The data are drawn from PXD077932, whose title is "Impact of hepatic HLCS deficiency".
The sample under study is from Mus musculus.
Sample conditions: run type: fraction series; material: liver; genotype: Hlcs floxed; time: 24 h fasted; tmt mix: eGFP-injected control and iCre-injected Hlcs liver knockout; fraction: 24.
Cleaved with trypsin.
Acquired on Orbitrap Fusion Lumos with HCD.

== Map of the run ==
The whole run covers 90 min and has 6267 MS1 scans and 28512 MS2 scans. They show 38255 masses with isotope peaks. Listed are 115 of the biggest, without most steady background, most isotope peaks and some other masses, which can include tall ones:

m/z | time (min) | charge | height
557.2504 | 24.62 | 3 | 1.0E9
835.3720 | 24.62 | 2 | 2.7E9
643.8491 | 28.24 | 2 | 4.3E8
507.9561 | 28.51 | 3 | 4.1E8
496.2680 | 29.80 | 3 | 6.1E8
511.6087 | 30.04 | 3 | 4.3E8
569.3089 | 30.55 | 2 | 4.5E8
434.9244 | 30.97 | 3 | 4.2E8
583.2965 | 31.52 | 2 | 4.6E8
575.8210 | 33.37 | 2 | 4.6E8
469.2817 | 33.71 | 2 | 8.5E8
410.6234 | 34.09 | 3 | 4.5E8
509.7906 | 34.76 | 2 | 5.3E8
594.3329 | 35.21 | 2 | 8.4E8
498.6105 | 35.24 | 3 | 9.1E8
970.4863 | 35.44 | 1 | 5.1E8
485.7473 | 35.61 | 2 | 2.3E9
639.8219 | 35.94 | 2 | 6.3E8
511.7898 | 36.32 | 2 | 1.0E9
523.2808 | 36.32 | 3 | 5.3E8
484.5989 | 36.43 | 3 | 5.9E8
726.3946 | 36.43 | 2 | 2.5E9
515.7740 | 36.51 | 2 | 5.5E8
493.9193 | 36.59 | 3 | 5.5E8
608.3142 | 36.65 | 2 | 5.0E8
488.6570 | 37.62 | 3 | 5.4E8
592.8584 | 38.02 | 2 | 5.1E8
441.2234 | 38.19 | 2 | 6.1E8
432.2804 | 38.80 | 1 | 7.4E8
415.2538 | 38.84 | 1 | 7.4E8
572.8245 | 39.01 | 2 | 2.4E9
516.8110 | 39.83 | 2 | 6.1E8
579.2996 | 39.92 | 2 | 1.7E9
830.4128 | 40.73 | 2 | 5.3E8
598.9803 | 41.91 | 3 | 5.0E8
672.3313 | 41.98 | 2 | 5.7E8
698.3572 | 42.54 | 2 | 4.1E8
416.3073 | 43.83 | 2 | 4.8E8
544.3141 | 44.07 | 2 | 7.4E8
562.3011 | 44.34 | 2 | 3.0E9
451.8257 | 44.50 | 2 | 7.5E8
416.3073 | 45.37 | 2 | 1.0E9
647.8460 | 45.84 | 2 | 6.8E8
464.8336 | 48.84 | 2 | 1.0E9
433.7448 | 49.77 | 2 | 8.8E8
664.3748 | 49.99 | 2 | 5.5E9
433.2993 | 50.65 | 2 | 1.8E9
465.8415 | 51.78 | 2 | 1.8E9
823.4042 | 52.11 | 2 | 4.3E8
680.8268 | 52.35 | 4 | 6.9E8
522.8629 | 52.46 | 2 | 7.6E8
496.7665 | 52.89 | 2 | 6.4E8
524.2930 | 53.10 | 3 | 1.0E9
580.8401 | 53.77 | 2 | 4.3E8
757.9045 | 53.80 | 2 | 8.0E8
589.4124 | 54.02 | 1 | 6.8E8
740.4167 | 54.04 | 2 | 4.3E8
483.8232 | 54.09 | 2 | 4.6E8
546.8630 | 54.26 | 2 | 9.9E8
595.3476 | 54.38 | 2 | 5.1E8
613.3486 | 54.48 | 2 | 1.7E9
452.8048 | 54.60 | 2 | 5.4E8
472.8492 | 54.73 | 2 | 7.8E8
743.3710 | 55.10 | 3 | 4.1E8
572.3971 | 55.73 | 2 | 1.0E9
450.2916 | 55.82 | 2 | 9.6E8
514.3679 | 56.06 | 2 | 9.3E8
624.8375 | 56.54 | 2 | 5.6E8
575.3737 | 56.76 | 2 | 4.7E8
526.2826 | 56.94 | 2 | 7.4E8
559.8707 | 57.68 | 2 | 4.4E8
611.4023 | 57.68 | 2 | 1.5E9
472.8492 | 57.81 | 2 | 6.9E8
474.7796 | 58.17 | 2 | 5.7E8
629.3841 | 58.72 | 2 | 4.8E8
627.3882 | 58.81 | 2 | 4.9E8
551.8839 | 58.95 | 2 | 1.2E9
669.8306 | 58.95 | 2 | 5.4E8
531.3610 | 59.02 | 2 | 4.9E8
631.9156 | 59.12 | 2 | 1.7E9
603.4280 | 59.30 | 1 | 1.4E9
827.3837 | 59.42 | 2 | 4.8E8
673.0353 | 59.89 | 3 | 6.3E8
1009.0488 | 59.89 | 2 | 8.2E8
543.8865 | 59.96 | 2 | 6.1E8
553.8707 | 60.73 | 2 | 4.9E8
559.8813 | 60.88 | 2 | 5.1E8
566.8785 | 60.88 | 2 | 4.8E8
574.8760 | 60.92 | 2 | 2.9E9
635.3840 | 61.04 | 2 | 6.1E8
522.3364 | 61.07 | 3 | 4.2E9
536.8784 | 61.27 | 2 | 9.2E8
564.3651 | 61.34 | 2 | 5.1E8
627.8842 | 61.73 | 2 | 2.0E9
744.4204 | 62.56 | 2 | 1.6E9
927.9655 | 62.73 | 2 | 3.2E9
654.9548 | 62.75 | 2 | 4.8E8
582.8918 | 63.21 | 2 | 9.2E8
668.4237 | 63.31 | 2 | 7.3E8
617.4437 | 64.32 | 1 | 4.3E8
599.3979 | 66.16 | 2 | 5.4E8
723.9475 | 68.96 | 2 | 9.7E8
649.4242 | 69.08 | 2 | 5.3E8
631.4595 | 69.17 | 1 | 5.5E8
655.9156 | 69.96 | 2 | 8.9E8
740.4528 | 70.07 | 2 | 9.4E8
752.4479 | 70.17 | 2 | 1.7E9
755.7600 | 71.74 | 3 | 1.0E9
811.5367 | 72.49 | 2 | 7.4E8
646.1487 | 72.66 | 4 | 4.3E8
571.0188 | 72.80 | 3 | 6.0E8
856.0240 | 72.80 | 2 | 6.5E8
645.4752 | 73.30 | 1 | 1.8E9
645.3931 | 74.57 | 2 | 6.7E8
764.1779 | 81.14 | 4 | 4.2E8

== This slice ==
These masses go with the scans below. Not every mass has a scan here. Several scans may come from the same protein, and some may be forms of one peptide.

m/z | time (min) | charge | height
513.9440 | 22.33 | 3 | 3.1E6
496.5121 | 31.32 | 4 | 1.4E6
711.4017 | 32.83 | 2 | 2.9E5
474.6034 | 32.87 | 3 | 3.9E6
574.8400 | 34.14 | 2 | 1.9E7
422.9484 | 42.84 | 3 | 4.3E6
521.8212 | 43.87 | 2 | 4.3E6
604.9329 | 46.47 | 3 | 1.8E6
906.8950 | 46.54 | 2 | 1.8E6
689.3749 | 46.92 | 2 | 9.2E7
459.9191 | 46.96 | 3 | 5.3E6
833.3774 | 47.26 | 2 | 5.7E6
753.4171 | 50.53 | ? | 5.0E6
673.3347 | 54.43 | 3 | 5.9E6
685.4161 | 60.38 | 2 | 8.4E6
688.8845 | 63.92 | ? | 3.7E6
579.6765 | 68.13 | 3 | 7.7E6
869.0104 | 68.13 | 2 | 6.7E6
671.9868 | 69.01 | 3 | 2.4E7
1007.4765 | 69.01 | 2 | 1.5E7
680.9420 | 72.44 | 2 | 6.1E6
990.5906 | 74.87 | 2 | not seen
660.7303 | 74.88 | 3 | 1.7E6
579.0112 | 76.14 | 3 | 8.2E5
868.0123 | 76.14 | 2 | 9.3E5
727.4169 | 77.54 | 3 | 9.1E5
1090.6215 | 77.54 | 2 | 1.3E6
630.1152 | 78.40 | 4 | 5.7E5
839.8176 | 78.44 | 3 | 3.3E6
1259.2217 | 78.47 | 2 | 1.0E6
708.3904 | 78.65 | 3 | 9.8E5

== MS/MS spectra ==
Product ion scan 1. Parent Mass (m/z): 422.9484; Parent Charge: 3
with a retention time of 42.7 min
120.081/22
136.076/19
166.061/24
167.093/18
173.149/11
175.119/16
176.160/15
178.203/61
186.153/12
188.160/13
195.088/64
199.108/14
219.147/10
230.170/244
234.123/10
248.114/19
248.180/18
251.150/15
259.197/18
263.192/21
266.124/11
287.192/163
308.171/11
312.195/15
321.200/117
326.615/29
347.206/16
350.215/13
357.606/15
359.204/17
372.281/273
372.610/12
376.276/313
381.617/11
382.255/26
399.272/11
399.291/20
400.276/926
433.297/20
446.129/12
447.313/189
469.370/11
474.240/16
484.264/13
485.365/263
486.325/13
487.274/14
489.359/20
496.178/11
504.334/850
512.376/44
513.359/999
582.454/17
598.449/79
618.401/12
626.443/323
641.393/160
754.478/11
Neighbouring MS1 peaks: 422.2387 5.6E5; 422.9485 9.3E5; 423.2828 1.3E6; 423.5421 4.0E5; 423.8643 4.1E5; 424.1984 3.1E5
Ions assigned: {"y1 +K(+229.16)": 376.276, "y2 +A": 447.313, "y3 +G": 504.334, "y4 +H": 641.393, "y4²⁺": 321.200, "y5 +I": 754.478, "b1 +(+229.16)-G": 287.192, "b2 +L": 400.276, "b3 +I": 513.359, "b4 +I": 626.443, "b5²⁺ +H": 382.255, "y3-H2O": 486.325, "a1": 259.197, "a2": 372.281, "a3": 485.365, "a4": 598.449, "internal-HG-CO": 167.093, "internal-HG": 195.088, "internal-IH": 251.150, "internal-HGA": 266.124, "internal-IHG": 308.171, "tag ion": 230.170}
Ranking:
- (+229.16)-GLIIHGAK(+229.16) (confident)

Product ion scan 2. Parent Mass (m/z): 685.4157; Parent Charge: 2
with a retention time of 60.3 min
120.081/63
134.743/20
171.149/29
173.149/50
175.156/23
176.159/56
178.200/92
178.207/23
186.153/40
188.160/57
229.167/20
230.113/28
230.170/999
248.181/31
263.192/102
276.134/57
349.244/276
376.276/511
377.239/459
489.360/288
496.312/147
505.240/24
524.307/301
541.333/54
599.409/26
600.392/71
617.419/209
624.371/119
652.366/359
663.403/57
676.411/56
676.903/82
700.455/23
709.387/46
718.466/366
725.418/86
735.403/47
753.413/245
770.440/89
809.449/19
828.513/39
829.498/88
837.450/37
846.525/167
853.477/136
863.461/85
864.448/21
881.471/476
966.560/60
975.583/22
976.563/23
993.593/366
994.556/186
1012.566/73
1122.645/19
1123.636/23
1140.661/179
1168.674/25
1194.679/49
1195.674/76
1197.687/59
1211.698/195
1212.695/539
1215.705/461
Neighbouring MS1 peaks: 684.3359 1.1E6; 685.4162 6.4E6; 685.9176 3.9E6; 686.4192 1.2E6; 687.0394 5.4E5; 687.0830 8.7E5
Ions assigned: {"y1 +K(+229.16)": 376.276, "y2 +I": 489.360, "y3 +Q": 617.419, "y4 +T": 718.466, "y5 +Q": 846.525, "y6 +F": 993.593, "b1 +(+229.16)-F": 377.239, "b2 +F": 524.307, "b3 +Q": 652.366, "b4 +T": 753.413, "b5 +Q": 881.471, "b6 +I": 994.556, "y3-H2O": 599.409, "y3-NH3": 600.392, "y4-H2O": 700.455, "y5-H2O": 828.513, "y5-NH3": 829.498, "y6-H2O": 975.583, "b4-H2O": 735.403, "b5-H2O": 863.461, "b5-NH3": 864.448, "a1": 349.244, "a2": 496.312, "a3": 624.371, "a4": 725.418, "a5": 853.477, "a6": 966.560, "parent-H2O²⁺": 676.411, "parent-NH3²⁺": 676.903, "internal-QT": 230.113, "internal-FQ": 276.134, "internal-FQTQ": 505.240, "Imm-F": 120.081, "tag ion": 230.170}
Ranking:
- (+229.16)-FFQTQIK(+229.16) (confident)

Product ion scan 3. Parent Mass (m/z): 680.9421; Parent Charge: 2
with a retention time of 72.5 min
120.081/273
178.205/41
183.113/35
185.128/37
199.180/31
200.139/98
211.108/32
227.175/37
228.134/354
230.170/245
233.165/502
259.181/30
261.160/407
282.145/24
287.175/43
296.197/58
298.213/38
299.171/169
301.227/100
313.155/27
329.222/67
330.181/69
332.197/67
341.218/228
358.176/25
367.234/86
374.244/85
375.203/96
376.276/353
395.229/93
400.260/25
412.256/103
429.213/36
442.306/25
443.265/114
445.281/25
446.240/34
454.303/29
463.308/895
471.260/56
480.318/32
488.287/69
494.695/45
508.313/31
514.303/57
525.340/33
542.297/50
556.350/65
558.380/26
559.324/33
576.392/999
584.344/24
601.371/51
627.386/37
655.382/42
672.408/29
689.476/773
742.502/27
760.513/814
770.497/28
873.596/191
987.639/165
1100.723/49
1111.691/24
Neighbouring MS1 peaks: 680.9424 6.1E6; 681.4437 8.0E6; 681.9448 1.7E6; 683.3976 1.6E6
Ions assigned: {"y1 +K(+229.16)": 376.276, "y2 +S": 463.308, "y3 +I": 576.392, "y4 +I": 689.476, "y5 +A": 760.513, "y6 +L": 873.596, "y7 +N": 987.639, "y8 +L": 1100.723, "b2 +FL": 261.160, "b3 +L": 374.244, "b4 +N": 488.287, "b5 +L": 601.371, "b6 +A": 672.408, "y3-H2O": 558.380, "y5-H2O": 742.502, "b4-NH3": 471.260, "b5-NH3": 584.344, "b6-NH3": 655.382, "a2": 233.165, "internal-LA": 185.128, "internal-LL-CO": 199.180, "internal-LN-CO": 200.139, "internal-LL": 227.175, "internal-LN": 228.134, "internal-LAI": 298.213, "internal-NLA": 299.171, "internal-LLN": 341.218, "internal-LNLA": 412.256, "internal-LLNL": 454.303, "Imm-F": 120.081, "tag ion": 230.170}
Ranking:
- FLLNLAIISK(+229.16) (confident)

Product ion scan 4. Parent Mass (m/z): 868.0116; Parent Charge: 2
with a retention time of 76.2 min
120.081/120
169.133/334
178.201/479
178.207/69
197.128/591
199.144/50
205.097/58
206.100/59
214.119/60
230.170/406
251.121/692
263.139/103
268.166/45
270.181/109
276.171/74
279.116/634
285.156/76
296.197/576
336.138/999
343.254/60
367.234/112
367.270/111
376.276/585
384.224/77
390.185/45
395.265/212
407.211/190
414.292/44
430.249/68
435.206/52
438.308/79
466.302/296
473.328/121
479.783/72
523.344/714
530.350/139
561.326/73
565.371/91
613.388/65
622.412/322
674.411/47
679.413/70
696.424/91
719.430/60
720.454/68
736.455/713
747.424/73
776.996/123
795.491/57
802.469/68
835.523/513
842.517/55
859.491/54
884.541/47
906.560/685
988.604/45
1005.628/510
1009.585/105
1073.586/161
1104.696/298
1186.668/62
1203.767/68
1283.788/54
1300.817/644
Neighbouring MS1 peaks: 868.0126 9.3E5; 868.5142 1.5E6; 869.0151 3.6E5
Ions assigned: {"y1 +K(+229.16)": 376.276, "y2 +F": 523.344, "y3 +V": 622.412, "y4 +N": 736.455, "y5 +V": 835.523, "y6 +A": 906.560, "y7 +V": 1005.628, "y8 +V": 1104.696, "y9 +V": 1203.767, "y10 +P": 1300.817, "b2 +MF": 279.116, "b3 +G": 336.138, "b4 +V": 435.206, "y4-NH3": 719.430, "y7-NH3": 988.604, "y10-NH3": 1283.788, "a2": 251.121, "a4": 407.211, "parent-NH3²⁺": 859.491, "internal-VP-CO": 169.133, "internal-VP": 197.128, "internal-VV": 199.144, "internal-FG": 205.097, "internal-VN": 214.119, "internal-VVA": 270.181, "internal-AVN": 285.156, "internal-VPV": 296.197, "internal-VAVN": 384.224, "internal-VPVV": 395.265, "internal-PVVVA": 466.302, "internal-PVVVAV": 565.371, "Imm-F": 120.081, "tag ion": 230.170}
Ranking:
- MFGVPVVVAVNVFK(+229.16) (confident)

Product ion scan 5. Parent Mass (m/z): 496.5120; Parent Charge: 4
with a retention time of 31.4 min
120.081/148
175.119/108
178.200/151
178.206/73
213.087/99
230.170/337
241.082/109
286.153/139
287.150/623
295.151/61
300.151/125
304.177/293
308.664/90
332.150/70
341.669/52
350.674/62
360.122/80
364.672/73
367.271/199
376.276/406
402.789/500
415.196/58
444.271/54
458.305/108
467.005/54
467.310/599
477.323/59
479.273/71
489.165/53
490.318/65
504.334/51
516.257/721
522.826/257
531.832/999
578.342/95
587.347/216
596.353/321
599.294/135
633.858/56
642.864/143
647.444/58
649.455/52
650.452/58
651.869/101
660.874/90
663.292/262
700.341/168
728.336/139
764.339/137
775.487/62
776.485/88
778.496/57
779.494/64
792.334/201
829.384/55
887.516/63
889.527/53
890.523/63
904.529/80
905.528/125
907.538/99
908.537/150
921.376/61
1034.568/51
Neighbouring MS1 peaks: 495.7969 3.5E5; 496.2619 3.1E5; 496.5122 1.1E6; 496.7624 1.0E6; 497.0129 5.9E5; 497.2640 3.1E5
Ions assigned: {"y1 +K(+229.16)": 376.276, "y2²⁺ +K(+229.16)": 367.271, "y3²⁺ +A": 402.789, "y4²⁺ +E": 467.310, "y5²⁺ +E": 531.832, "y6²⁺ +E": 596.353, "y7²⁺ +E": 660.874, "b2 +FR": 304.177, "b4 +PD": 516.257, "b5 +M(+15.99)": 663.292, "b5²⁺": 332.150, "b6 +E": 792.334, "b7 +E": 921.376, "y4-H2O²⁺": 458.305, "y5-H2O²⁺": 522.826, "y6-H2O²⁺": 587.347, "y7-H2O²⁺": 651.869, "b2-NH3": 287.150, "b5-CH4SO": 599.294, "b6-CH4SO": 728.336, "a6": 764.339, "internal-PD": 213.087, "internal-PDM(+15.99)": 360.122, "internal-PDM(+15.99)E": 489.165, "Imm-F": 120.081, "tag ion": 230.170}
Ranking:
- FRPDM(+15.99)EEEEAK(+229.16)K(+229.16) (confident)

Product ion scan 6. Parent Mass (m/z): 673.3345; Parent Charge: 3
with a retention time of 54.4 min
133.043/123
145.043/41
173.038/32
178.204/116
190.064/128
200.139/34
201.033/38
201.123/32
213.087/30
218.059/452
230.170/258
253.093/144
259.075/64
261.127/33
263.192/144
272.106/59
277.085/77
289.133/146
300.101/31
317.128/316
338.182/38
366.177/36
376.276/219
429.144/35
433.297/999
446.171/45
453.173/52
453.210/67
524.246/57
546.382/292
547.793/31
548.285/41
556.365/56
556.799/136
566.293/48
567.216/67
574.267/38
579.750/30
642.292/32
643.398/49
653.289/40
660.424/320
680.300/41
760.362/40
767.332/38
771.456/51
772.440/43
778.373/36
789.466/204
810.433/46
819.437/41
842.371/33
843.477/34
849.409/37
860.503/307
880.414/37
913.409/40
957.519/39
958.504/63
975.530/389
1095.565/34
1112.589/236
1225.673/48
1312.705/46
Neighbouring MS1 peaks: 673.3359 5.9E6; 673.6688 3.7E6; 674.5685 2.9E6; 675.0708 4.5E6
Ions assigned: {"y1 +K(+229.16)": 376.276, "y2 +G": 433.297, "y3 +I": 546.382, "y4 +N": 660.424, "y5 +E": 789.466, "y6 +A": 860.503, "y7 +D": 975.530, "y8 +H": 1112.589, "y8²⁺": 556.799, "y9 +L": 1225.673, "y10 +S": 1312.705, "b2 +C(+57.02)G": 218.059, "b3 +V": 317.128, "b4 +E": 446.171, "b10²⁺": 579.750, "y4-NH3": 643.398, "y5-H2O": 771.456, "y5-NH3": 772.440, "y6-NH3": 843.477, "y7-H2O": 957.519, "y7-NH3": 958.504, "y8-NH3": 1095.565, "y8-H2O²⁺": 547.793, "y8-NH3²⁺": 548.285, "b6-CH4SO": 642.292, "a1": 133.043, "a2": 190.064, "a3": 289.133, "internal-LS": 201.123, "internal-HD": 253.093, "internal-EM(+15.99)-H2O": 259.075, "internal-M(+15.99)L": 261.127, "internal-EM(+15.99)": 277.085, "internal-SLH": 338.182, "internal-LHD": 366.177, "internal-HDAE": 453.173, "internal-SLHD": 453.210, "tag ion": 230.170}
Ranking:
- C(+57.02)GVEM(+15.99)LSLHDAENIGK(+229.16) (confident)

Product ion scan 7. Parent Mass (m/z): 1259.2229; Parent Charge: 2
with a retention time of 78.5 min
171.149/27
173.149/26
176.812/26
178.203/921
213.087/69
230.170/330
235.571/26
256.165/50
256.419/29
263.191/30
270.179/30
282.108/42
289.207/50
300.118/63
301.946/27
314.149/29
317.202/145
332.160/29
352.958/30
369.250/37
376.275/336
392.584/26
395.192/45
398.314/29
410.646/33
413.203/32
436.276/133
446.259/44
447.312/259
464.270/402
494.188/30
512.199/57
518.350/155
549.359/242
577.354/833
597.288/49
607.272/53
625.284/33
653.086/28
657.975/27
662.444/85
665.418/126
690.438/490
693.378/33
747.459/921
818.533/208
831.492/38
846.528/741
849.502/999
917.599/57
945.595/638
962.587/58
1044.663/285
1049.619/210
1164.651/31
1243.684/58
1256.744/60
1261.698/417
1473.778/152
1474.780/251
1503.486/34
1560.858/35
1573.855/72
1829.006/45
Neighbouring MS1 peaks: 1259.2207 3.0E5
Ions assigned: {"y1 +K(+229.16)": 376.275, "y2 +A": 447.312, "y3 +A": 518.350, "y4 +F": 665.418, "y6 +PS": 849.502, "y7 +L": 962.587, "y8 +S": 1049.619, "y9 +D": 1164.651, "y10 +P": 1261.698, "y12 +PD": 1473.778, "b1 +(+229.16)-S": 317.202, "b2 +F": 464.270, "b3 +L": 577.354, "b4 +I": 690.438, "b5 +G": 747.459, "b6 +V": 846.528, "b7 +V": 945.595, "b8 +V": 1044.663, "b10 +PD": 1256.744, "y6-H2O": 831.492, "y10-H2O": 1243.684, "b2-H2O": 446.259, "a1": 289.207, "a2": 436.276, "a3": 549.359, "a4": 662.444, "a6": 818.533, "a7": 917.599, "internal-PD": 213.087, "internal-GVV": 256.165, "internal-IGV": 270.179, "internal-PDS-H2O": 282.108, "internal-PDS": 300.118, "internal-PSF-H2O": 314.149, "internal-PSF": 332.160, "internal-IGVV": 369.250, "internal-PDSL": 413.203, "internal-PDPDS": 512.199, "internal-PDSLPS": 597.288, "internal-PDPDSL": 625.284, "tag ion": 230.170, "y12+i": 1474.780}
Ranking:
- (+229.16)-SFLIGVVVPDPDSLPSFAAK(+229.16) (confident)

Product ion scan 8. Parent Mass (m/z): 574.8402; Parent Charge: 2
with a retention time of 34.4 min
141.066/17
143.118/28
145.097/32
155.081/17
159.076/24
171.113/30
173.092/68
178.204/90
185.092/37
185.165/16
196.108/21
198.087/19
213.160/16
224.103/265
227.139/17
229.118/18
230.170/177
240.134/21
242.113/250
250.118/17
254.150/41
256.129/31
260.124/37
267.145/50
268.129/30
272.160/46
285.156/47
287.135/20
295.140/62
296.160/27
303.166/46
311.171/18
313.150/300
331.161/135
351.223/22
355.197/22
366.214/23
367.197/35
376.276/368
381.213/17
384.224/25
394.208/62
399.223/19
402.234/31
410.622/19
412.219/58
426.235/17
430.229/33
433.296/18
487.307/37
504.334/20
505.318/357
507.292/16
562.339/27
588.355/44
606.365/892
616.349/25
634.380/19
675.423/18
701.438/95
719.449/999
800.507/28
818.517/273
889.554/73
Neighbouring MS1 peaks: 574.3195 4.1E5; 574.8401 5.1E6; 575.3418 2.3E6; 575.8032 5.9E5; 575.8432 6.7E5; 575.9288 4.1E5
Ions assigned: {"y1 +K(+229.16)": 376.276, "y2 +E": 505.318, "y3 +T": 606.365, "y4 +L": 719.449, "y5 +V": 818.517, "y6 +A": 889.554, "b2 +GT": 159.076, "b3 +T": 260.124, "b4 +A": 331.161, "b5 +V": 430.229, "y2-H2O": 487.307, "y3-H2O": 588.355, "y4-H2O": 701.438, "y4-H2O²⁺": 351.223, "y5-H2O": 800.507, "b2-H2O": 141.066, "b3-H2O": 242.113, "b4-H2O": 313.150, "b5-H2O": 412.219, "a4": 303.166, "a5": 402.234, "internal-AV-CO": 143.118, "internal-TA-CO": 145.097, "internal-TA-H2O": 155.081, "internal-AV": 171.113, "internal-TA": 173.092, "internal-VL-CO": 185.165, "internal-VL": 213.160, "internal-TAV-H2O": 254.150, "internal-TAV": 272.160, "tag ion": 230.170}
Ranking:
- GTTAVLTEK(+229.16) (confident)

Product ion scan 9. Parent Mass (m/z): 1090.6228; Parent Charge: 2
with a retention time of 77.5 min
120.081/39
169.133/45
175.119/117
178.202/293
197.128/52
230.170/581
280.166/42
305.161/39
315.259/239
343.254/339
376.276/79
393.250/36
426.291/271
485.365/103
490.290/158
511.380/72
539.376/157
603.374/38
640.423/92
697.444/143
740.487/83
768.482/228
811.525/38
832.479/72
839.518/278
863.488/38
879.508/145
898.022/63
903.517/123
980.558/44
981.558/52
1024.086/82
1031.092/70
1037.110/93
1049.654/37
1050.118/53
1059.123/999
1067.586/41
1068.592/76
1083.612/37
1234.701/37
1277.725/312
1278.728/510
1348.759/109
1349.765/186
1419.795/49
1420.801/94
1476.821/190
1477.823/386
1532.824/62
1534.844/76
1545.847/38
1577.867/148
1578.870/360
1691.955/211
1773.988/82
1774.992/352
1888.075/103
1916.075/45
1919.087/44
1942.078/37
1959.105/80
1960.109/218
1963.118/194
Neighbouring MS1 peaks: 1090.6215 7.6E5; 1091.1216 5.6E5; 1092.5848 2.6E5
Ions assigned: {"y1 +R": 175.119, "y7": 879.508, "y8 +T": 980.558, "y9 +S": 1067.586, "y11 +PI": 1277.725, "y12 +A": 1348.759, "y13 +A": 1419.795, "y14 +G": 1476.821, "y15 +T": 1577.867, "b1 +(+229.16)-L": 343.254, "b2 +M(+15.99)": 490.290, "b3 +I": 603.374, "b6 +TGA": 832.479, "b7 +A": 903.517, "y2-NH3": 305.161, "y17-CH4SO": 1773.988, "b2-CH4SO": 426.291, "b3-CH4SO": 539.376, "b4-CH4SO": 640.423, "b5-CH4SO": 697.444, "b6-CH4SO": 768.482, "b7-CH4SO": 839.518, "b9-CH4SO": 1049.654, "a1": 315.259, "Imm-F": 120.081, "tag ion": 230.170, "y8+i": 981.558}
Ranking:
- (+229.16)-LM(+15.99)ITGAAPISTPVLTFFR (confident)

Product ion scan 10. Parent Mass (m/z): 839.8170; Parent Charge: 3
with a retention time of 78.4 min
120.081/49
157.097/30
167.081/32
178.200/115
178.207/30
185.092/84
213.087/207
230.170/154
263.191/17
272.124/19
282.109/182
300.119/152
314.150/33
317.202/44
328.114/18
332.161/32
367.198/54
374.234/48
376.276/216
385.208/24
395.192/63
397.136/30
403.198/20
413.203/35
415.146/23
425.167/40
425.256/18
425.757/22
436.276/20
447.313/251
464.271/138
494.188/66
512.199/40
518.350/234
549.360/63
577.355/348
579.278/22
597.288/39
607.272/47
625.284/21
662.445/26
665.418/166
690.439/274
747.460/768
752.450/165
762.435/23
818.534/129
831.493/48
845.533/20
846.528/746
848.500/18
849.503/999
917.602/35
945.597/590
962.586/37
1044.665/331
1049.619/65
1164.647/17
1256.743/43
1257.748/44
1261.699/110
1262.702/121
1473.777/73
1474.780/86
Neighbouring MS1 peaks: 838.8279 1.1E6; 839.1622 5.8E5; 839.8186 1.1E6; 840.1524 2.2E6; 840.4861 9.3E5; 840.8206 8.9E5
The same neutral mass as scan 7, at another charge and at about the same time. Shared peaks include that scan's y3, y4, y6, y7, y8, y9, y10 and y12.
Ions assigned: {"y1 +K(+229.16)": 376.276, "y2 +A": 447.313, "y3 +A": 518.350, "y4 +F": 665.418, "y5 +S": 752.450, "y6 +P": 849.503, "y6²⁺": 425.256, "y7 +L": 962.586, "y8 +S": 1049.619, "y9 +D": 1164.647, "y10 +P": 1261.699, "y12 +PD": 1473.777, "b1 +(+229.16)-S": 317.202, "b2 +F": 464.271, "b3 +L": 577.355, "b4 +I": 690.439, "b5 +G": 747.460, "b6 +V": 846.528, "b7 +V": 945.597, "b8 +V": 1044.665, "b10 +PD": 1256.743, "y6-H2O": 831.493, "a2": 436.276, "a3": 549.360, "a4": 662.445, "a6": 818.534, "a7": 917.602, "internal-GV": 157.097, "internal-PS-H2O": 167.081, "internal-PS": 185.092, "internal-PD": 213.087, "internal-PDS-H2O": 282.109, "internal-PDS": 300.119, "internal-PSF-H2O": 314.150, "internal-DPD": 328.114, "internal-PSF": 332.161, "internal-SLPS": 385.208, "internal-PSFA": 403.198, "internal-PDSL": 413.203, "internal-DPDS": 415.146, "internal-PDPD": 425.167, "internal-PDPDS": 512.199, "internal-PDSLPS": 597.288, "internal-PDPDSL": 625.284, "Imm-F": 120.081, "tag ion": 230.170, "b10+i": 1257.748, "y10+i": 1262.702, "y12+i": 1474.780}
Ranking:
- (+229.16)-SFLIGVVVPDPDSLPSFAAK(+229.16) (confident)

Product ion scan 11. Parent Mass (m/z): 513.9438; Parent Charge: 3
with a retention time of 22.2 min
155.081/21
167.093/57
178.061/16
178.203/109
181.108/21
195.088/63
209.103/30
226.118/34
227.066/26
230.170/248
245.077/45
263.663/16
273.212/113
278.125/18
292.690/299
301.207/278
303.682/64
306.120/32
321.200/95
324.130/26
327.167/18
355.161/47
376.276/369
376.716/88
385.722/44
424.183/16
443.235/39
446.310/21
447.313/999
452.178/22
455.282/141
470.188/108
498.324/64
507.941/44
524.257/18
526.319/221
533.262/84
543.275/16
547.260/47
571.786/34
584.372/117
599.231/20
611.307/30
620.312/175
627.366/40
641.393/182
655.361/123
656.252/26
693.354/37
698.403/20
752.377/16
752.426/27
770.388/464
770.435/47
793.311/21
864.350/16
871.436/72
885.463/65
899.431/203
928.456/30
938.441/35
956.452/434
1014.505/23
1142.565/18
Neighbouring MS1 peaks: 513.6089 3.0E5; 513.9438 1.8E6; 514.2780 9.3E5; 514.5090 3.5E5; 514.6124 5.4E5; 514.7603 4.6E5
Ions assigned: {"y1 +K(+229.16)": 376.276, "y2 +A": 447.313, "y3 +H": 584.372, "y3²⁺": 292.690, "y4 +G": 641.393, "y4²⁺": 321.200, "y5 +E": 770.435, "y5²⁺": 385.722, "y6 +D": 885.463, "y6²⁺": 443.235, "y7 +E": 1014.505, "y8²⁺ +A": 543.275, "y9 +G": 1142.565, "y9²⁺": 571.786, "y10²⁺ +P": 620.312, "b1 +(+229.16)-A": 301.207, "b3 +PG": 455.282, "b4 +A": 526.319, "b5 +E": 655.361, "b6 +D": 770.388, "b7 +E": 899.431, "b8 +G": 956.452, "b9²⁺ +H": 547.260, "y5-H2O": 752.426, "y5-H2O²⁺": 376.716, "y10-H2O²⁺": 611.307, "b6-H2O": 752.377, "b8-H2O": 938.441, "a1": 273.212, "a4": 498.324, "a5": 627.366, "a7": 871.436, "a8": 928.456, "parent-H2O³⁺": 507.941, "internal-PG": 155.081, "internal-GH-CO": 167.093, "internal-HA-CO": 181.108, "internal-GH": 195.088, "internal-HA": 209.103, "internal-PGA": 226.118, "internal-ED-H2O": 227.066, "internal-ED": 245.077, "internal-EGH-H2O": 306.120, "internal-EGH": 324.130, "internal-PGAE": 355.161, "internal-PGAED": 470.188, "internal-PGAEDE": 599.231, "tag ion": 230.170}
Ranking:
- (+229.16)-APGAEDEGHAK(+229.16) (confident)

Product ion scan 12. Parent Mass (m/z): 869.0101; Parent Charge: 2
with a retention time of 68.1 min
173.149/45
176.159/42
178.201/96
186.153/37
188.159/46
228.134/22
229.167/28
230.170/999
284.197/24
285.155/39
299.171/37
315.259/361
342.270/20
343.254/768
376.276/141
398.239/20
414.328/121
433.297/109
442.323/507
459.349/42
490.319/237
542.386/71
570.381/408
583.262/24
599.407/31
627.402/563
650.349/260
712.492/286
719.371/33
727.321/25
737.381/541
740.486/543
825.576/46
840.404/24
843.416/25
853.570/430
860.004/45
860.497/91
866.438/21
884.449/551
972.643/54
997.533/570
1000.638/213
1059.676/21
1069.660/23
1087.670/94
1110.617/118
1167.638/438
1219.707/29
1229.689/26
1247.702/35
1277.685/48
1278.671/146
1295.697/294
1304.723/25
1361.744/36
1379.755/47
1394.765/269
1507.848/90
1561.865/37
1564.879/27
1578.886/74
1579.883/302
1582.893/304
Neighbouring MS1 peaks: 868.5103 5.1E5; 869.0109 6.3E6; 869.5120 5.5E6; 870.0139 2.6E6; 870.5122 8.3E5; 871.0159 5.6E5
Ions assigned: {"y1 +K(+229.16)": 376.276, "y2 +G": 433.297, "y3 +G": 490.319, "y4 +C(+57.02)": 650.349, "y5 +S": 737.381, "y6 +F": 884.449, "y7 +L": 997.533, "y8 +I": 1110.617, "y9 +G": 1167.638, "y10 +Q": 1295.697, "y11 +V": 1394.765, "b1 +(+229.16)-L": 343.254, "b2 +V": 442.323, "b3 +Q": 570.381, "b4 +G": 627.402, "b5 +I": 740.486, "b6 +L": 853.570, "b7 +F": 1000.638, "b8 +S": 1087.670, "b9 +C(+57.02)": 1247.702, "b10 +G": 1304.723, "b11 +G": 1361.744, "y5-H2O": 719.371, "y6-H2O": 866.438, "y10-H2O": 1277.685, "y10-NH3": 1278.671, "b8-H2O": 1069.660, "b9-H2O": 1229.689, "a1": 315.259, "a2": 414.328, "a3": 542.386, "a4": 599.407, "a5": 712.492, "a6": 825.576, "a7": 972.643, "a8": 1059.676, "a9": 1219.707, "parent-H2O²⁺": 860.004, "parent-NH3²⁺": 860.497, "internal-VQ": 228.134, "internal-GIL": 284.197, "internal-VQG": 285.155, "internal-QGI": 299.171, "internal-VQGI": 398.239, "tag ion": 230.170}
Ranking:
- (+229.16)-LVQGILFSC(+57.02)GGK(+229.16) (confident)

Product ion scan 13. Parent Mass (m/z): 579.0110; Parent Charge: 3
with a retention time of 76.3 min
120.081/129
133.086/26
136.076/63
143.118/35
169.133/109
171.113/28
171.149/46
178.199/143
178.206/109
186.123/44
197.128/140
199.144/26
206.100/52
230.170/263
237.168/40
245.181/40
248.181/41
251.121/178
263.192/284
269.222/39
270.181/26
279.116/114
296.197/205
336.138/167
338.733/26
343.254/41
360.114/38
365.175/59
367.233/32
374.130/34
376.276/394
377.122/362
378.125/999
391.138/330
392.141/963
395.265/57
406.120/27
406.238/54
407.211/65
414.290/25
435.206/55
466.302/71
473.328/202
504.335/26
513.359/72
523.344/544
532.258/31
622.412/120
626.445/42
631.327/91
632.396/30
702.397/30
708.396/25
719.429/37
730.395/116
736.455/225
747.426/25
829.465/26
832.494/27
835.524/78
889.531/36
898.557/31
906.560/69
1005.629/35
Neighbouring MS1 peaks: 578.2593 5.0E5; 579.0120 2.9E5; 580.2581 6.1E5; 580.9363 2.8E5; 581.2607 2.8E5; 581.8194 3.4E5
The same neutral mass as scan 4, in a different charge state and at about the same time. Shared peaks include scan 4's b4, y1, y2, y3, y4, y5, y6 and y7.
Ions assigned: {"y1 +K(+229.16)": 376.276, "y2 +F": 523.344, "y3 +V": 622.412, "y4 +N": 736.455, "y5 +V": 835.524, "y6 +A": 906.560, "y7 +V": 1005.629, "b2 +MF": 279.116, "b3 +G": 336.138, "b4 +V": 435.206, "b5 +P": 532.258, "b6 +V": 631.327, "b7 +V": 730.395, "b8 +V": 829.465, "y4-NH3": 719.429, "y6-NH3": 889.531, "a2": 251.121, "a4": 407.211, "a7": 702.397, "internal-VVA": 270.181, "internal-VPV": 296.197, "internal-VPVV": 395.265, "internal-PVVVA": 466.302, "Imm-F": 120.081, "tag ion": 230.170}
Ranking:
- MFGVPVVVAVNVFK(+229.16) (confident)

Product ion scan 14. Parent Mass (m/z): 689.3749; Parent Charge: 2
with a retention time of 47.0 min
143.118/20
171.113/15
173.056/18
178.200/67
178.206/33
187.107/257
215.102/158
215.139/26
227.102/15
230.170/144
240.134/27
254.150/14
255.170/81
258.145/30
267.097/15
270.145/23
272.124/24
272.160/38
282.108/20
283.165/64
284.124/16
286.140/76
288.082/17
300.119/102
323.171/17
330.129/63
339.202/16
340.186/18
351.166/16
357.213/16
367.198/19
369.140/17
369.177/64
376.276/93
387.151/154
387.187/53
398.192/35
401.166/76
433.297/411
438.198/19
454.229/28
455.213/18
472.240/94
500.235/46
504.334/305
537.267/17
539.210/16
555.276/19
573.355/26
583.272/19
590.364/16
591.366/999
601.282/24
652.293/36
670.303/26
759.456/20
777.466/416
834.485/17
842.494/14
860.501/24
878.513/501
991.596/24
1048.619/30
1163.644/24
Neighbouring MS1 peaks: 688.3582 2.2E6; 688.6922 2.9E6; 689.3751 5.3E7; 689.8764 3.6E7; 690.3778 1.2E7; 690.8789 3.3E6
Ions assigned: {"y1 +K(+229.16)": 376.276, "y2 +G": 433.297, "y3 +A": 504.334, "y4 +S": 591.366, "y6 +SV": 777.466, "y7 +T": 878.513, "y8 +L": 991.596, "y9 +G": 1048.619, "y10 +D": 1163.644, "b2 +DV": 215.102, "b3 +D": 330.129, "b4 +G": 387.151, "b5 +L": 500.235, "b6 +T": 601.282, "y4-H2O": 573.355, "y6-H2O": 759.456, "y7-H2O": 860.501, "b4-H2O": 369.140, "b6-H2O": 583.272, "b7-H2O": 670.303, "a2": 187.107, "a5": 472.240, "internal-GL-CO": 143.118, "internal-GL": 171.113, "internal-DG": 173.056, "internal-LT": 215.139, "internal-VSA-H2O": 240.134, "internal-GLT-H2O": 254.150, "internal-VSA": 258.145, "internal-VDG": 272.124, "internal-GLT": 272.160, "internal-DGL": 286.140, "internal-DGLT": 387.187, "tag ion": 230.170}
Ranking:
- DVDGLTSVSAGK(+229.16) (confident)

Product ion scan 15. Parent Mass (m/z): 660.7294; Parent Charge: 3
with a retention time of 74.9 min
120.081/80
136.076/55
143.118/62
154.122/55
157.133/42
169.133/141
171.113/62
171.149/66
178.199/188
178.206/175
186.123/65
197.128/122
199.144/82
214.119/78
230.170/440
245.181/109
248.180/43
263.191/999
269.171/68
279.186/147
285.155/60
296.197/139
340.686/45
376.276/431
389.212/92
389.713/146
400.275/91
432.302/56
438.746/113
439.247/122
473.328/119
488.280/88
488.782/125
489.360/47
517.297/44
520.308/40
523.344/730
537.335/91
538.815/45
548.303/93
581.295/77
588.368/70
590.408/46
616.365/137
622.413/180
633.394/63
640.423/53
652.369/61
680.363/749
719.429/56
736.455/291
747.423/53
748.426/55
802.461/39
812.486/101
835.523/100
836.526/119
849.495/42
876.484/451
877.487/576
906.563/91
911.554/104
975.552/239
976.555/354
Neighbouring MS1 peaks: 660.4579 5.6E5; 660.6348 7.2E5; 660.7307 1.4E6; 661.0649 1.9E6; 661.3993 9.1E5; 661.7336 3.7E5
Compared with scan 13, this peptide measures about 245.16 Da heavier. The peaks in common include that scan's y1, y2, y3, y4, y5 and y6. Shifted by that mass: scan 13's b3 to 581.295, b4 to 680.363, b6 to 876.484, b7 to 975.552.
Ions assigned: {"y1 +K(+229.16)": 376.276, "y2 +F": 523.344, "y3 +V": 622.413, "y4 +N": 736.455, "y5 +V": 835.523, "y6 +A": 906.563, "b3 +(+229.16)-M(+15.99)FG": 581.295, "b4 +V": 680.363, "b6 +PV": 876.484, "b7 +V": 975.552, "y4-NH3": 719.429, "b3-CH4SO": 517.297, "b4-CH4SO": 616.365, "b6-CH4SO": 812.486, "b7-CH4SO": 911.554, "a4": 652.369, "internal-AVN": 285.155, "internal-VPV": 296.197, "Imm-F": 120.081, "tag ion": 230.170}
Ranking:
- (+229.16)-M(+15.99)FGVPVVVAVNVFK(+229.16) (confident)

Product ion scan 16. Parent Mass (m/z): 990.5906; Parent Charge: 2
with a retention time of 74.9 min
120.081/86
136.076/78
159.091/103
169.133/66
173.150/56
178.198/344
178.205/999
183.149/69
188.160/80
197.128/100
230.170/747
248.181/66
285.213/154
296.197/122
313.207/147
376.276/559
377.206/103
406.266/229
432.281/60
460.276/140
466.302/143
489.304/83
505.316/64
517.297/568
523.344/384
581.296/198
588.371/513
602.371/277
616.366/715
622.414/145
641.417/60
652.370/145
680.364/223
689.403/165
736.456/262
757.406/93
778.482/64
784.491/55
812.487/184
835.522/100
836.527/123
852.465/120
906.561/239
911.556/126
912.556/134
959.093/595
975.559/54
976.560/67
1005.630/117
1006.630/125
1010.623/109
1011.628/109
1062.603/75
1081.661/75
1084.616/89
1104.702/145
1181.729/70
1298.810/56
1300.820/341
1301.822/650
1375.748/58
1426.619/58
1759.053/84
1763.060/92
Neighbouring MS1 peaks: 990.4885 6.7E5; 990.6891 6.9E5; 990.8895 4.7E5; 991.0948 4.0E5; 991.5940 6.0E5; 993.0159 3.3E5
The same neutral mass as scan 15, at another charge and at about the same time. Shared peaks include that scan's b4, b7, y1, y2, y3, y4, y5 and y6.
Ions assigned: {"y1 +K(+229.16)": 376.276, "y2 +F": 523.344, "y3 +V": 622.414, "y4 +N": 736.456, "y5 +V": 835.522, "y6 +A": 906.561, "y7 +V": 1005.630, "y8 +V": 1104.702, "y10 +PV": 1300.820, "b1 +(+229.16)-M(+15.99)": 377.206, "b3 +FG": 581.296, "b4 +V": 680.364, "b7 +PVV": 975.559, "b2-CH4SO": 460.276, "b3-CH4SO": 517.297, "b4-CH4SO": 616.366, "b6-CH4SO": 812.487, "b7-CH4SO": 911.556, "b8-CH4SO": 1010.623, "b9-CH4SO": 1081.661, "a4": 652.370, "internal-VPV": 296.197, "internal-PVVVA": 466.302, "Imm-F": 120.081, "tag ion": 230.170, "b7-CH4SO+i": 912.556, "y7+i": 1006.630, "b8-CH4SO+i": 1011.628}
Ranking:
- (+229.16)-M(+15.99)FGVPVVVAVNVFK(+229.16) (confident)

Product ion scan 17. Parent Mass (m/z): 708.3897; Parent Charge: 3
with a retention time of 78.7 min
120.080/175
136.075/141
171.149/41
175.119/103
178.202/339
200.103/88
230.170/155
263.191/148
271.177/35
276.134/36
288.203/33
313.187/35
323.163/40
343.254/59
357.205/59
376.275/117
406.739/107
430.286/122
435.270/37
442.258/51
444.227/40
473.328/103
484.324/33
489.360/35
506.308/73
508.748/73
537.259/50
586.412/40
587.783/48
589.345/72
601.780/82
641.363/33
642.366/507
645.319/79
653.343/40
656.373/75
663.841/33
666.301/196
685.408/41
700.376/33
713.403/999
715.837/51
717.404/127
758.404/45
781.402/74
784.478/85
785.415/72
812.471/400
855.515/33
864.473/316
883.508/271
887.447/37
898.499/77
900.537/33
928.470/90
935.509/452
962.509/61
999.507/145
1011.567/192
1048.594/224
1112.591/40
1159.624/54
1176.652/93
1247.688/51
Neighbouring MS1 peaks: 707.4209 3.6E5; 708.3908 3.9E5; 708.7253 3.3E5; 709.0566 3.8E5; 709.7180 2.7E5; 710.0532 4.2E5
Ions assigned: {"y1 +R": 175.119, "y2 +L": 288.203, "y3 +F": 435.270, "y4 +A": 506.308, "y5 +M(+15.99)": 653.343, "y6 +Q": 781.402, "y7 +F": 928.470, "y8 +A": 999.507, "y9 +L": 1112.591, "b1 +(+229.16)-L": 343.254, "b2 +S": 430.286, "b4 +PD": 642.366, "b5 +A": 713.403, "b6 +V": 812.471, "b7 +A": 883.508, "b8 +Q": 1011.567, "y2-NH3": 271.177, "y5-CH4SO": 589.345, "y6-CH4SO": 717.404, "y7-CH4SO": 864.473, "y8-CH4SO": 935.509, "y9-CH4SO": 1048.594, "y10-CH4SO": 1176.652, "y11-CH4SO": 1247.688, "a5": 685.408, "a6": 784.478, "a7": 855.515, "internal-AQ": 200.103, "internal-FQ": 276.134, "internal-AQL": 313.187, "Imm-F": 120.080, "tag ion": 230.170}
Ranking:
- (+229.16)-LSPDAVAQLAFQM(+15.99)AFLR (confident)

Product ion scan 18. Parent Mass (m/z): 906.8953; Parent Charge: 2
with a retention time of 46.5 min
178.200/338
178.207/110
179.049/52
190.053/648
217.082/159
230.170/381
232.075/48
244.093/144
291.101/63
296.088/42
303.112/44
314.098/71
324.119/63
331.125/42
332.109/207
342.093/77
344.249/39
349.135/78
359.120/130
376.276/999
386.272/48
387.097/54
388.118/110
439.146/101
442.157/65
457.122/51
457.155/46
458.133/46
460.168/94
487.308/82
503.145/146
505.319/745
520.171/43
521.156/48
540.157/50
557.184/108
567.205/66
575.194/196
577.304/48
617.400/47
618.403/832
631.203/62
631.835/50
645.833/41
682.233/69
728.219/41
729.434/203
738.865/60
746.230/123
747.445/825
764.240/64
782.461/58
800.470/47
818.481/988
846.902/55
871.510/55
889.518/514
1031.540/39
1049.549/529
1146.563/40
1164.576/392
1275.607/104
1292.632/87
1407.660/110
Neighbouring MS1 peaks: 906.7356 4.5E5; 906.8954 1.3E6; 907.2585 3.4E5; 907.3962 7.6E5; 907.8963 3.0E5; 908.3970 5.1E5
Ions assigned: {"y1 +K(+229.16)": 376.276, "y2 +E": 505.319, "y3 +L": 618.403, "y4 +E": 747.445, "y5 +A": 818.481, "y6 +A": 889.518, "y7 +C(+57.02)": 1049.549, "y8 +D": 1164.576, "y9 +Q": 1292.632, "y10 +D": 1407.660, "b1 +(+42.01)-M(+15.99)": 190.053, "b2 +T": 291.101, "b4 +DD": 521.156, "b6 +QD": 764.240, "y2-H2O": 487.308, "y4-H2O": 729.434, "y5-H2O": 800.470, "y6-H2O": 871.510, "y7-H2O": 1031.540, "y8-H2O": 1146.563, "y9-NH3": 1275.607, "b3-H2O": 388.118, "b4-CH4SO": 457.155, "b4-H2O": 503.145, "b5-H2O": 631.203, "b6-H2O": 746.230, "internal-TD": 217.082, "internal-C(+57.02)A": 232.075, "internal-DQ": 244.093, "internal-C(+57.02)AA": 303.112, "internal-TDD-H2O": 314.098, "internal-TDD": 332.109, "internal-DDQ": 359.120, "internal-TDDQ": 460.168, "tag ion": 230.170}
Ranking:
- (+42.01)-M(+15.99)TDDQDC(+57.02)AAELEK(+229.16) (confident)

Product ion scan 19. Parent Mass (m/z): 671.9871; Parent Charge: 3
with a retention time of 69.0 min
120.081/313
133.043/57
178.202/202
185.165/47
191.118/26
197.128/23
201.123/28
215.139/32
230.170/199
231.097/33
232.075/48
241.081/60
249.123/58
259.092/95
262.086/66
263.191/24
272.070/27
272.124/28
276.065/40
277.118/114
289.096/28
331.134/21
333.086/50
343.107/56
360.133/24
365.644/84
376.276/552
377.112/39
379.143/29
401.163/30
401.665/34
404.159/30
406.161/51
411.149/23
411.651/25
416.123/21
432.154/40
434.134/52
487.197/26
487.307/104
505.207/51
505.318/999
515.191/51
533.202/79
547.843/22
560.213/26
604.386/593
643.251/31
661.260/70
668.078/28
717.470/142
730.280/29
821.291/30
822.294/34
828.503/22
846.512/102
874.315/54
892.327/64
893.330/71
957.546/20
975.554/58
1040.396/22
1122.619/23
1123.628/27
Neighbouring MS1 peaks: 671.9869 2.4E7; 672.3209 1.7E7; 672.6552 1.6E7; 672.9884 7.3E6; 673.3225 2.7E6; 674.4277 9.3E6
Ions assigned: {"y1 +K(+229.16)": 376.276, "y2 +E": 505.318, "y3 +V": 604.386, "y4 +L": 717.470, "y5 +E": 846.512, "y6 +E": 975.554, "y7 +F": 1122.619, "b2 +TC(+57.02)": 262.086, "b3 +D": 377.112, "b4 +G": 434.134, "b5 +V": 533.202, "b6 +Q": 661.260, "b7 +C(+57.02)": 821.291, "b8 +A": 892.327, "y2-H2O": 487.307, "y5-H2O": 828.503, "y6-H2O": 957.546, "b4-H2O": 416.123, "b5-H2O": 515.191, "b6-H2O": 643.251, "b8-H2O": 874.315, "a5": 505.207, "internal-EE-CO": 231.097, "internal-C(+57.02)A": 232.075, "internal-EE-H2O": 241.081, "internal-FE-CO": 249.123, "internal-EE": 259.092, "internal-DGV": 272.124, "internal-C(+57.02)D": 276.065, "internal-FE": 277.118, "internal-QC(+57.02)": 289.096, "internal-C(+57.02)DG": 333.086, "internal-QC(+57.02)A": 360.133, "internal-C(+57.02)AF": 379.143, "internal-FEE": 406.161, "internal-C(+57.02)DGV": 432.154, "Imm-F": 120.081, "Imm-C(cam)": 133.043, "tag ion": 230.170, "b8+i": 893.330, "y7+i": 1123.628}
Ranking:
- TC(+57.02)DGVQC(+57.02)AFEELVEK(+229.16) (confident)

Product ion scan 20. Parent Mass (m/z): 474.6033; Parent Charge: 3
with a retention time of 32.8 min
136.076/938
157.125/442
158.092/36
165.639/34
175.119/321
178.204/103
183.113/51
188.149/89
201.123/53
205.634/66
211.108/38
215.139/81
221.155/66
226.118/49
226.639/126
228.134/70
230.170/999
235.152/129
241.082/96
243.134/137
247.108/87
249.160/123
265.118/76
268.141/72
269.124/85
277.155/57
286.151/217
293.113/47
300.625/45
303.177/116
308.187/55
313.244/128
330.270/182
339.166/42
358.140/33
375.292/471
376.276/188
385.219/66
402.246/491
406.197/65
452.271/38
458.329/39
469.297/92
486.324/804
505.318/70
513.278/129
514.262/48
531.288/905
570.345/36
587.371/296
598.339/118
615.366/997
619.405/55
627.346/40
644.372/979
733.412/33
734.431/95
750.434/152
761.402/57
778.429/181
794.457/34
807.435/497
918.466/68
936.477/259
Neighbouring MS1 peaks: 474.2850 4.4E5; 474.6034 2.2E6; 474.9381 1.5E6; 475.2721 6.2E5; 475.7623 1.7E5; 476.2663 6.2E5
Ions assigned: {"y1 +R": 175.119, "y2 +Q": 303.177, "y3 +V": 402.246, "y4 +E": 531.288, "y5 +L": 644.372, "y6 +Y": 807.435, "y7 +E": 936.477, "b2 +K(+229.16)Q": 486.324, "b3 +E": 615.366, "b3²⁺": 308.187, "b4 +Y": 778.429, "y1-NH3": 158.092, "y2-NH3": 286.151, "y3-NH3": 385.219, "y4-H2O": 513.278, "y4-NH3": 514.262, "y5-NH3": 627.346, "y7-H2O": 918.466, "b2-NH3": 469.297, "b2-NH3²⁺": 235.152, "b3-NH3": 598.339, "b4-NH3": 761.402, "a1": 330.270, "a2": 458.329, "a3": 587.371, "a4": 750.434, "internal-LE-CO": 215.139, "internal-VQ": 228.134, "internal-LE": 243.134, "internal-YL-CO": 249.160, "internal-EY-CO": 265.118, "internal-YL": 277.155, "internal-EY": 293.113, "internal-EYL": 406.197, "Imm-Y": 136.076, "tag ion": 230.170}
Ranking:
- K(+229.16)QEYLEVQR (probable)

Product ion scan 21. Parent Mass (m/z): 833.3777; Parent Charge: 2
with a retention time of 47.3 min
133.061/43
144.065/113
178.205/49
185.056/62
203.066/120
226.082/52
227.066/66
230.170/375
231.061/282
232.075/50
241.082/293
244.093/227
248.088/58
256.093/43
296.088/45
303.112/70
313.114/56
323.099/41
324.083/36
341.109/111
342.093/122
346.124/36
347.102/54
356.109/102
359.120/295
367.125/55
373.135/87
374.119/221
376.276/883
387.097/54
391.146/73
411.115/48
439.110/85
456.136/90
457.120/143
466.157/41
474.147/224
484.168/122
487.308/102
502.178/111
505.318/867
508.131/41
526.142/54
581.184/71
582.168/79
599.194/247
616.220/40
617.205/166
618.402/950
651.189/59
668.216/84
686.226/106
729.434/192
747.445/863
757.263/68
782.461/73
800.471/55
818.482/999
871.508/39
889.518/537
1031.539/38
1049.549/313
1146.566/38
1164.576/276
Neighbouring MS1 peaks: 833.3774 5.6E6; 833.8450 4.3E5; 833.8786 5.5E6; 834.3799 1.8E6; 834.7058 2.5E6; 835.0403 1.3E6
Compared with scan 18, this peptide measures about 147.04 Da lighter. Shared peaks include that scan's y1, y2, y3, y4, y5, y6, y7 and y8. Shifted by that mass: that scan's b2 to 144.065 (b1 here), b4 to 374.119 (b3 here), b6 to 617.205 (b5 here).
Ions assigned: {"y1 +K(+229.16)": 376.276, "y2 +E": 505.318, "y3 +L": 618.402, "y4 +E": 747.445, "y5 +A": 818.482, "y6 +A": 889.518, "y7 +C(+57.02)": 1049.549, "y8 +D": 1164.576, "b1 +(+42.01)-T": 144.065, "b3 +DD": 374.119, "b4 +Q": 502.178, "b5 +D": 617.205, "y2-H2O": 487.308, "y4-H2O": 729.434, "y5-H2O": 800.471, "y6-H2O": 871.508, "y7-H2O": 1031.539, "y8-H2O": 1146.566, "b2-H2O": 241.082, "b3-H2O": 356.109, "b4-H2O": 484.168, "b5-H2O": 599.194, "a3": 346.124, "internal-DD-CO": 203.066, "internal-DD": 231.061, "internal-C(+57.02)A": 232.075, "internal-DQ": 244.093, "internal-C(+57.02)AA": 303.112, "internal-DC(+57.02)A": 347.102, "internal-DDQ": 359.120, "internal-DDQD": 474.147, "tag ion": 230.170}
Ranking:
- (+42.01)-TDDQDC(+57.02)AAELEK(+229.16) (confident)

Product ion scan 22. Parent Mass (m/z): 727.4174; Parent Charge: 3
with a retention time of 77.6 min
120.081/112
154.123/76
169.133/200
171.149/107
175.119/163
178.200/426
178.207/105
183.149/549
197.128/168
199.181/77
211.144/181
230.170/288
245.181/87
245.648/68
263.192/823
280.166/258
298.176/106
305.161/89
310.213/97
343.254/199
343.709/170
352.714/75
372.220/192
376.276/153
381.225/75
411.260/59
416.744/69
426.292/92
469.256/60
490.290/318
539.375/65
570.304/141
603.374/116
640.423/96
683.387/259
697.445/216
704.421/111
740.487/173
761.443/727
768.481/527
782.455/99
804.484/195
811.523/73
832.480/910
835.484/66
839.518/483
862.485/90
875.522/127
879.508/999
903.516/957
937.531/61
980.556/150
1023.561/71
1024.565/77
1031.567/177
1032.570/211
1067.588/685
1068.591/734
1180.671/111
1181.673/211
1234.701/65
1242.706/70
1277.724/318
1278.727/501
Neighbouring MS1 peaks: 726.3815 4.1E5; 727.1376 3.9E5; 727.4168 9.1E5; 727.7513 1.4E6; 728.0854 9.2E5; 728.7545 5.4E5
Same neutral mass as scan 9, at another charge and at about the same time. Shared peaks include scan 9's b3, b6, b7, y1, y7, y8, y9 and y11.
Ions assigned: {"y1 +R": 175.119, "y3 +FF": 469.256, "y4 +T": 570.304, "y5 +L": 683.387, "y6 +V": 782.455, "y7 +P": 879.508, "y8 +T": 980.556, "y9 +S": 1067.588, "y10 +I": 1180.671, "y11 +P": 1277.724, "b1 +(+229.16)-L": 343.254, "b2 +M(+15.99)": 490.290, "b3 +I": 603.374, "b4 +T": 704.421, "b5 +G": 761.443, "b6 +A": 832.480, "b7 +A": 903.516, "y2-NH3": 305.161, "y7-NH3": 862.485, "b2-CH4SO": 426.292, "b3-CH4SO": 539.375, "b4-CH4SO": 640.423, "b5-CH4SO": 697.445, "b6-CH4SO": 768.481, "b7-CH4SO": 839.518, "a6": 804.484, "a7": 875.522, "internal-PV-CO": 169.133, "internal-PI-CO": 183.149, "internal-PV": 197.128, "internal-PI": 211.144, "internal-PIS-H2O": 280.166, "internal-PIS": 298.176, "internal-PVL": 310.213, "internal-TPVL": 411.260, "Imm-F": 120.081, "tag ion": 230.170, "y9+i": 1068.591}
Ranking:
- (+229.16)-LM(+15.99)ITGAAPISTPVLTFFR (confident)

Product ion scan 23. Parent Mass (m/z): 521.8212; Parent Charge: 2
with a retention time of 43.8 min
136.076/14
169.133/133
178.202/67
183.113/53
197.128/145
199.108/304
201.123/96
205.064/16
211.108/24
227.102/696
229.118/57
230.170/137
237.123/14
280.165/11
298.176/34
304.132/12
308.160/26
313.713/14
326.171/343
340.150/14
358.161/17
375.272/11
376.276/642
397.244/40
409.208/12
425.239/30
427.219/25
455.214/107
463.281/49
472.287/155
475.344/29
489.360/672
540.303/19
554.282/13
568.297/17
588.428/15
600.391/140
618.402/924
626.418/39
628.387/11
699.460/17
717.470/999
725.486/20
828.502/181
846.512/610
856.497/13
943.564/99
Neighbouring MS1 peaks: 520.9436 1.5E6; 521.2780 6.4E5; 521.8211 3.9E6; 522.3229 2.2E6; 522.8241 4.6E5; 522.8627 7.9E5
Ions assigned: {"y1 +K(+229.16)": 376.276, "y2 +L": 489.360, "y3 +E": 618.402, "y4 +V": 717.470, "y5 +E": 846.512, "y6 +P": 943.564, "y6²⁺": 472.287, "b2 +VP": 197.128, "b3 +E": 326.171, "b4 +V": 425.239, "b5 +E": 554.282, "y3-H2O": 600.391, "y4-H2O": 699.460, "y5-H2O": 828.502, "y6-H2O²⁺": 463.281, "b3-H2O": 308.160, "a2": 169.133, "a3": 298.176, "a4": 397.244, "internal-PE-CO": 199.108, "internal-EV-CO": 201.123, "internal-EV-H2O": 211.108, "internal-PE": 227.102, "internal-EV": 229.118, "internal-EVE-H2O": 340.150, "internal-EVE": 358.161, "internal-PEVE": 455.214, "internal-PEVEL": 568.297, "tag ion": 230.170}
Ranking:
- VPEVELK(+229.16) (confident)

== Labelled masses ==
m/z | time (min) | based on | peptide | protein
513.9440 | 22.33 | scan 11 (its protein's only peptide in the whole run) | (+229.16)-APGAEDEGHAK(+229.16) | Wdr53 (rests on one peptide)
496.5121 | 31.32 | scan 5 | FRPDM(+15.99)EEEEAK(+229.16)K(+229.16) | Psmb7
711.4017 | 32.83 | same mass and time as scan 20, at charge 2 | K(+229.16)QEYLEVQR | Hgs
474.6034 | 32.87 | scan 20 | K(+229.16)QEYLEVQR | Hgs
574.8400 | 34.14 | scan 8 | GTTAVLTEK(+229.16) | Psmb7
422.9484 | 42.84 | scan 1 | (+229.16)-GLIIHGAK(+229.16) | Echdc1
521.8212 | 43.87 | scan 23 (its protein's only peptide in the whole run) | VPEVELK(+229.16) | Ahcyl2 (rests on one peptide)
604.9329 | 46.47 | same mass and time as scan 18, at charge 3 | (+42.01)-M(+15.99)TDDQDC(+57.02)AAELEK(+229.16) | Casp7
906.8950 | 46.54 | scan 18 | (+42.01)-M(+15.99)TDDQDC(+57.02)AAELEK(+229.16) | Casp7
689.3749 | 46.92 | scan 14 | DVDGLTSVSAGK(+229.16) | Mthfd1
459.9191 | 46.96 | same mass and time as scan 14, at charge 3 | DVDGLTSVSAGK(+229.16) | Mthfd1
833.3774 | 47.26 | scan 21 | (+42.01)-TDDQDC(+57.02)AAELEK(+229.16) | Casp7
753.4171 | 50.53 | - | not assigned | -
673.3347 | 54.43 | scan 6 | C(+57.02)GVEM(+15.99)LSLHDAENIGK(+229.16) | Acsl5
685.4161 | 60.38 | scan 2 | (+229.16)-FFQTQIK(+229.16) | Acsl5
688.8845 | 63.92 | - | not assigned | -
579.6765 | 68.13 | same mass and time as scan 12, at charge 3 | (+229.16)-LVQGILFSC(+57.02)GGK(+229.16) | Acsl5
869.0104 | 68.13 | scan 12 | (+229.16)-LVQGILFSC(+57.02)GGK(+229.16) | Acsl5
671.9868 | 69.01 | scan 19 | TC(+57.02)DGVQC(+57.02)AFEELVEK(+229.16) | Rab18
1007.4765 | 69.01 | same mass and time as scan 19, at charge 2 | TC(+57.02)DGVQC(+57.02)AFEELVEK(+229.16) | Rab18
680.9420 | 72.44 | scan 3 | FLLNLAIISK(+229.16) | Acsl5
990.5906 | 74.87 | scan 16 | (+229.16)-M(+15.99)FGVPVVVAVNVFK(+229.16) | Mthfd1
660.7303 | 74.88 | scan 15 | (+229.16)-M(+15.99)FGVPVVVAVNVFK(+229.16) | Mthfd1
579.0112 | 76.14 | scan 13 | MFGVPVVVAVNVFK(+229.16) | Mthfd1
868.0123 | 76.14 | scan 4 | MFGVPVVVAVNVFK(+229.16) | Mthfd1
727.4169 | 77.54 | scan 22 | (+229.16)-LM(+15.99)ITGAAPISTPVLTFFR | Acsl5
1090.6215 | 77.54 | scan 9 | (+229.16)-LM(+15.99)ITGAAPISTPVLTFFR | Acsl5
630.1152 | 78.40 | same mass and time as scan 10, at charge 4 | (+229.16)-SFLIGVVVPDPDSLPSFAAK(+229.16) | Acsl5
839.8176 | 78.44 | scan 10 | (+229.16)-SFLIGVVVPDPDSLPSFAAK(+229.16) | Acsl5
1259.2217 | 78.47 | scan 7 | (+229.16)-SFLIGVVVPDPDSLPSFAAK(+229.16) | Acsl5
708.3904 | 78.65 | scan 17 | (+229.16)-LSPDAVAQLAFQM(+15.99)AFLR | Cpt2

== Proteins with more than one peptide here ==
- Scans 2, 3, 6, 7, 9, 10, 12 and 22: 6 peptides of Long-chain-fatty-acid--CoA ligase 5 (Acsl5, Q8JZR0). These scans cover residues 226-241, 314-325, 373-382, 415-432, 580-599 and 669-675 of its 683 residues.
- Scans 4, 13, 14, 15 and 16: 2 peptides of C-1-tetrahydrofolate synthase, cytoplasmic (Mthfd1, Q922D8). These scans cover residues 123-134 and 747-760 of its 935 residues.
- Scans 5 and 8: 2 peptides of Proteasome subunit beta type-7 (Psmb7, P70195). These scans cover residues 185-196 and 250-258 of its 277 residues.
- Scans 18 and 21: 2 peptides of Caspase-7 (Casp7, P97864). These scans cover residues 1-13 of its 303 residues.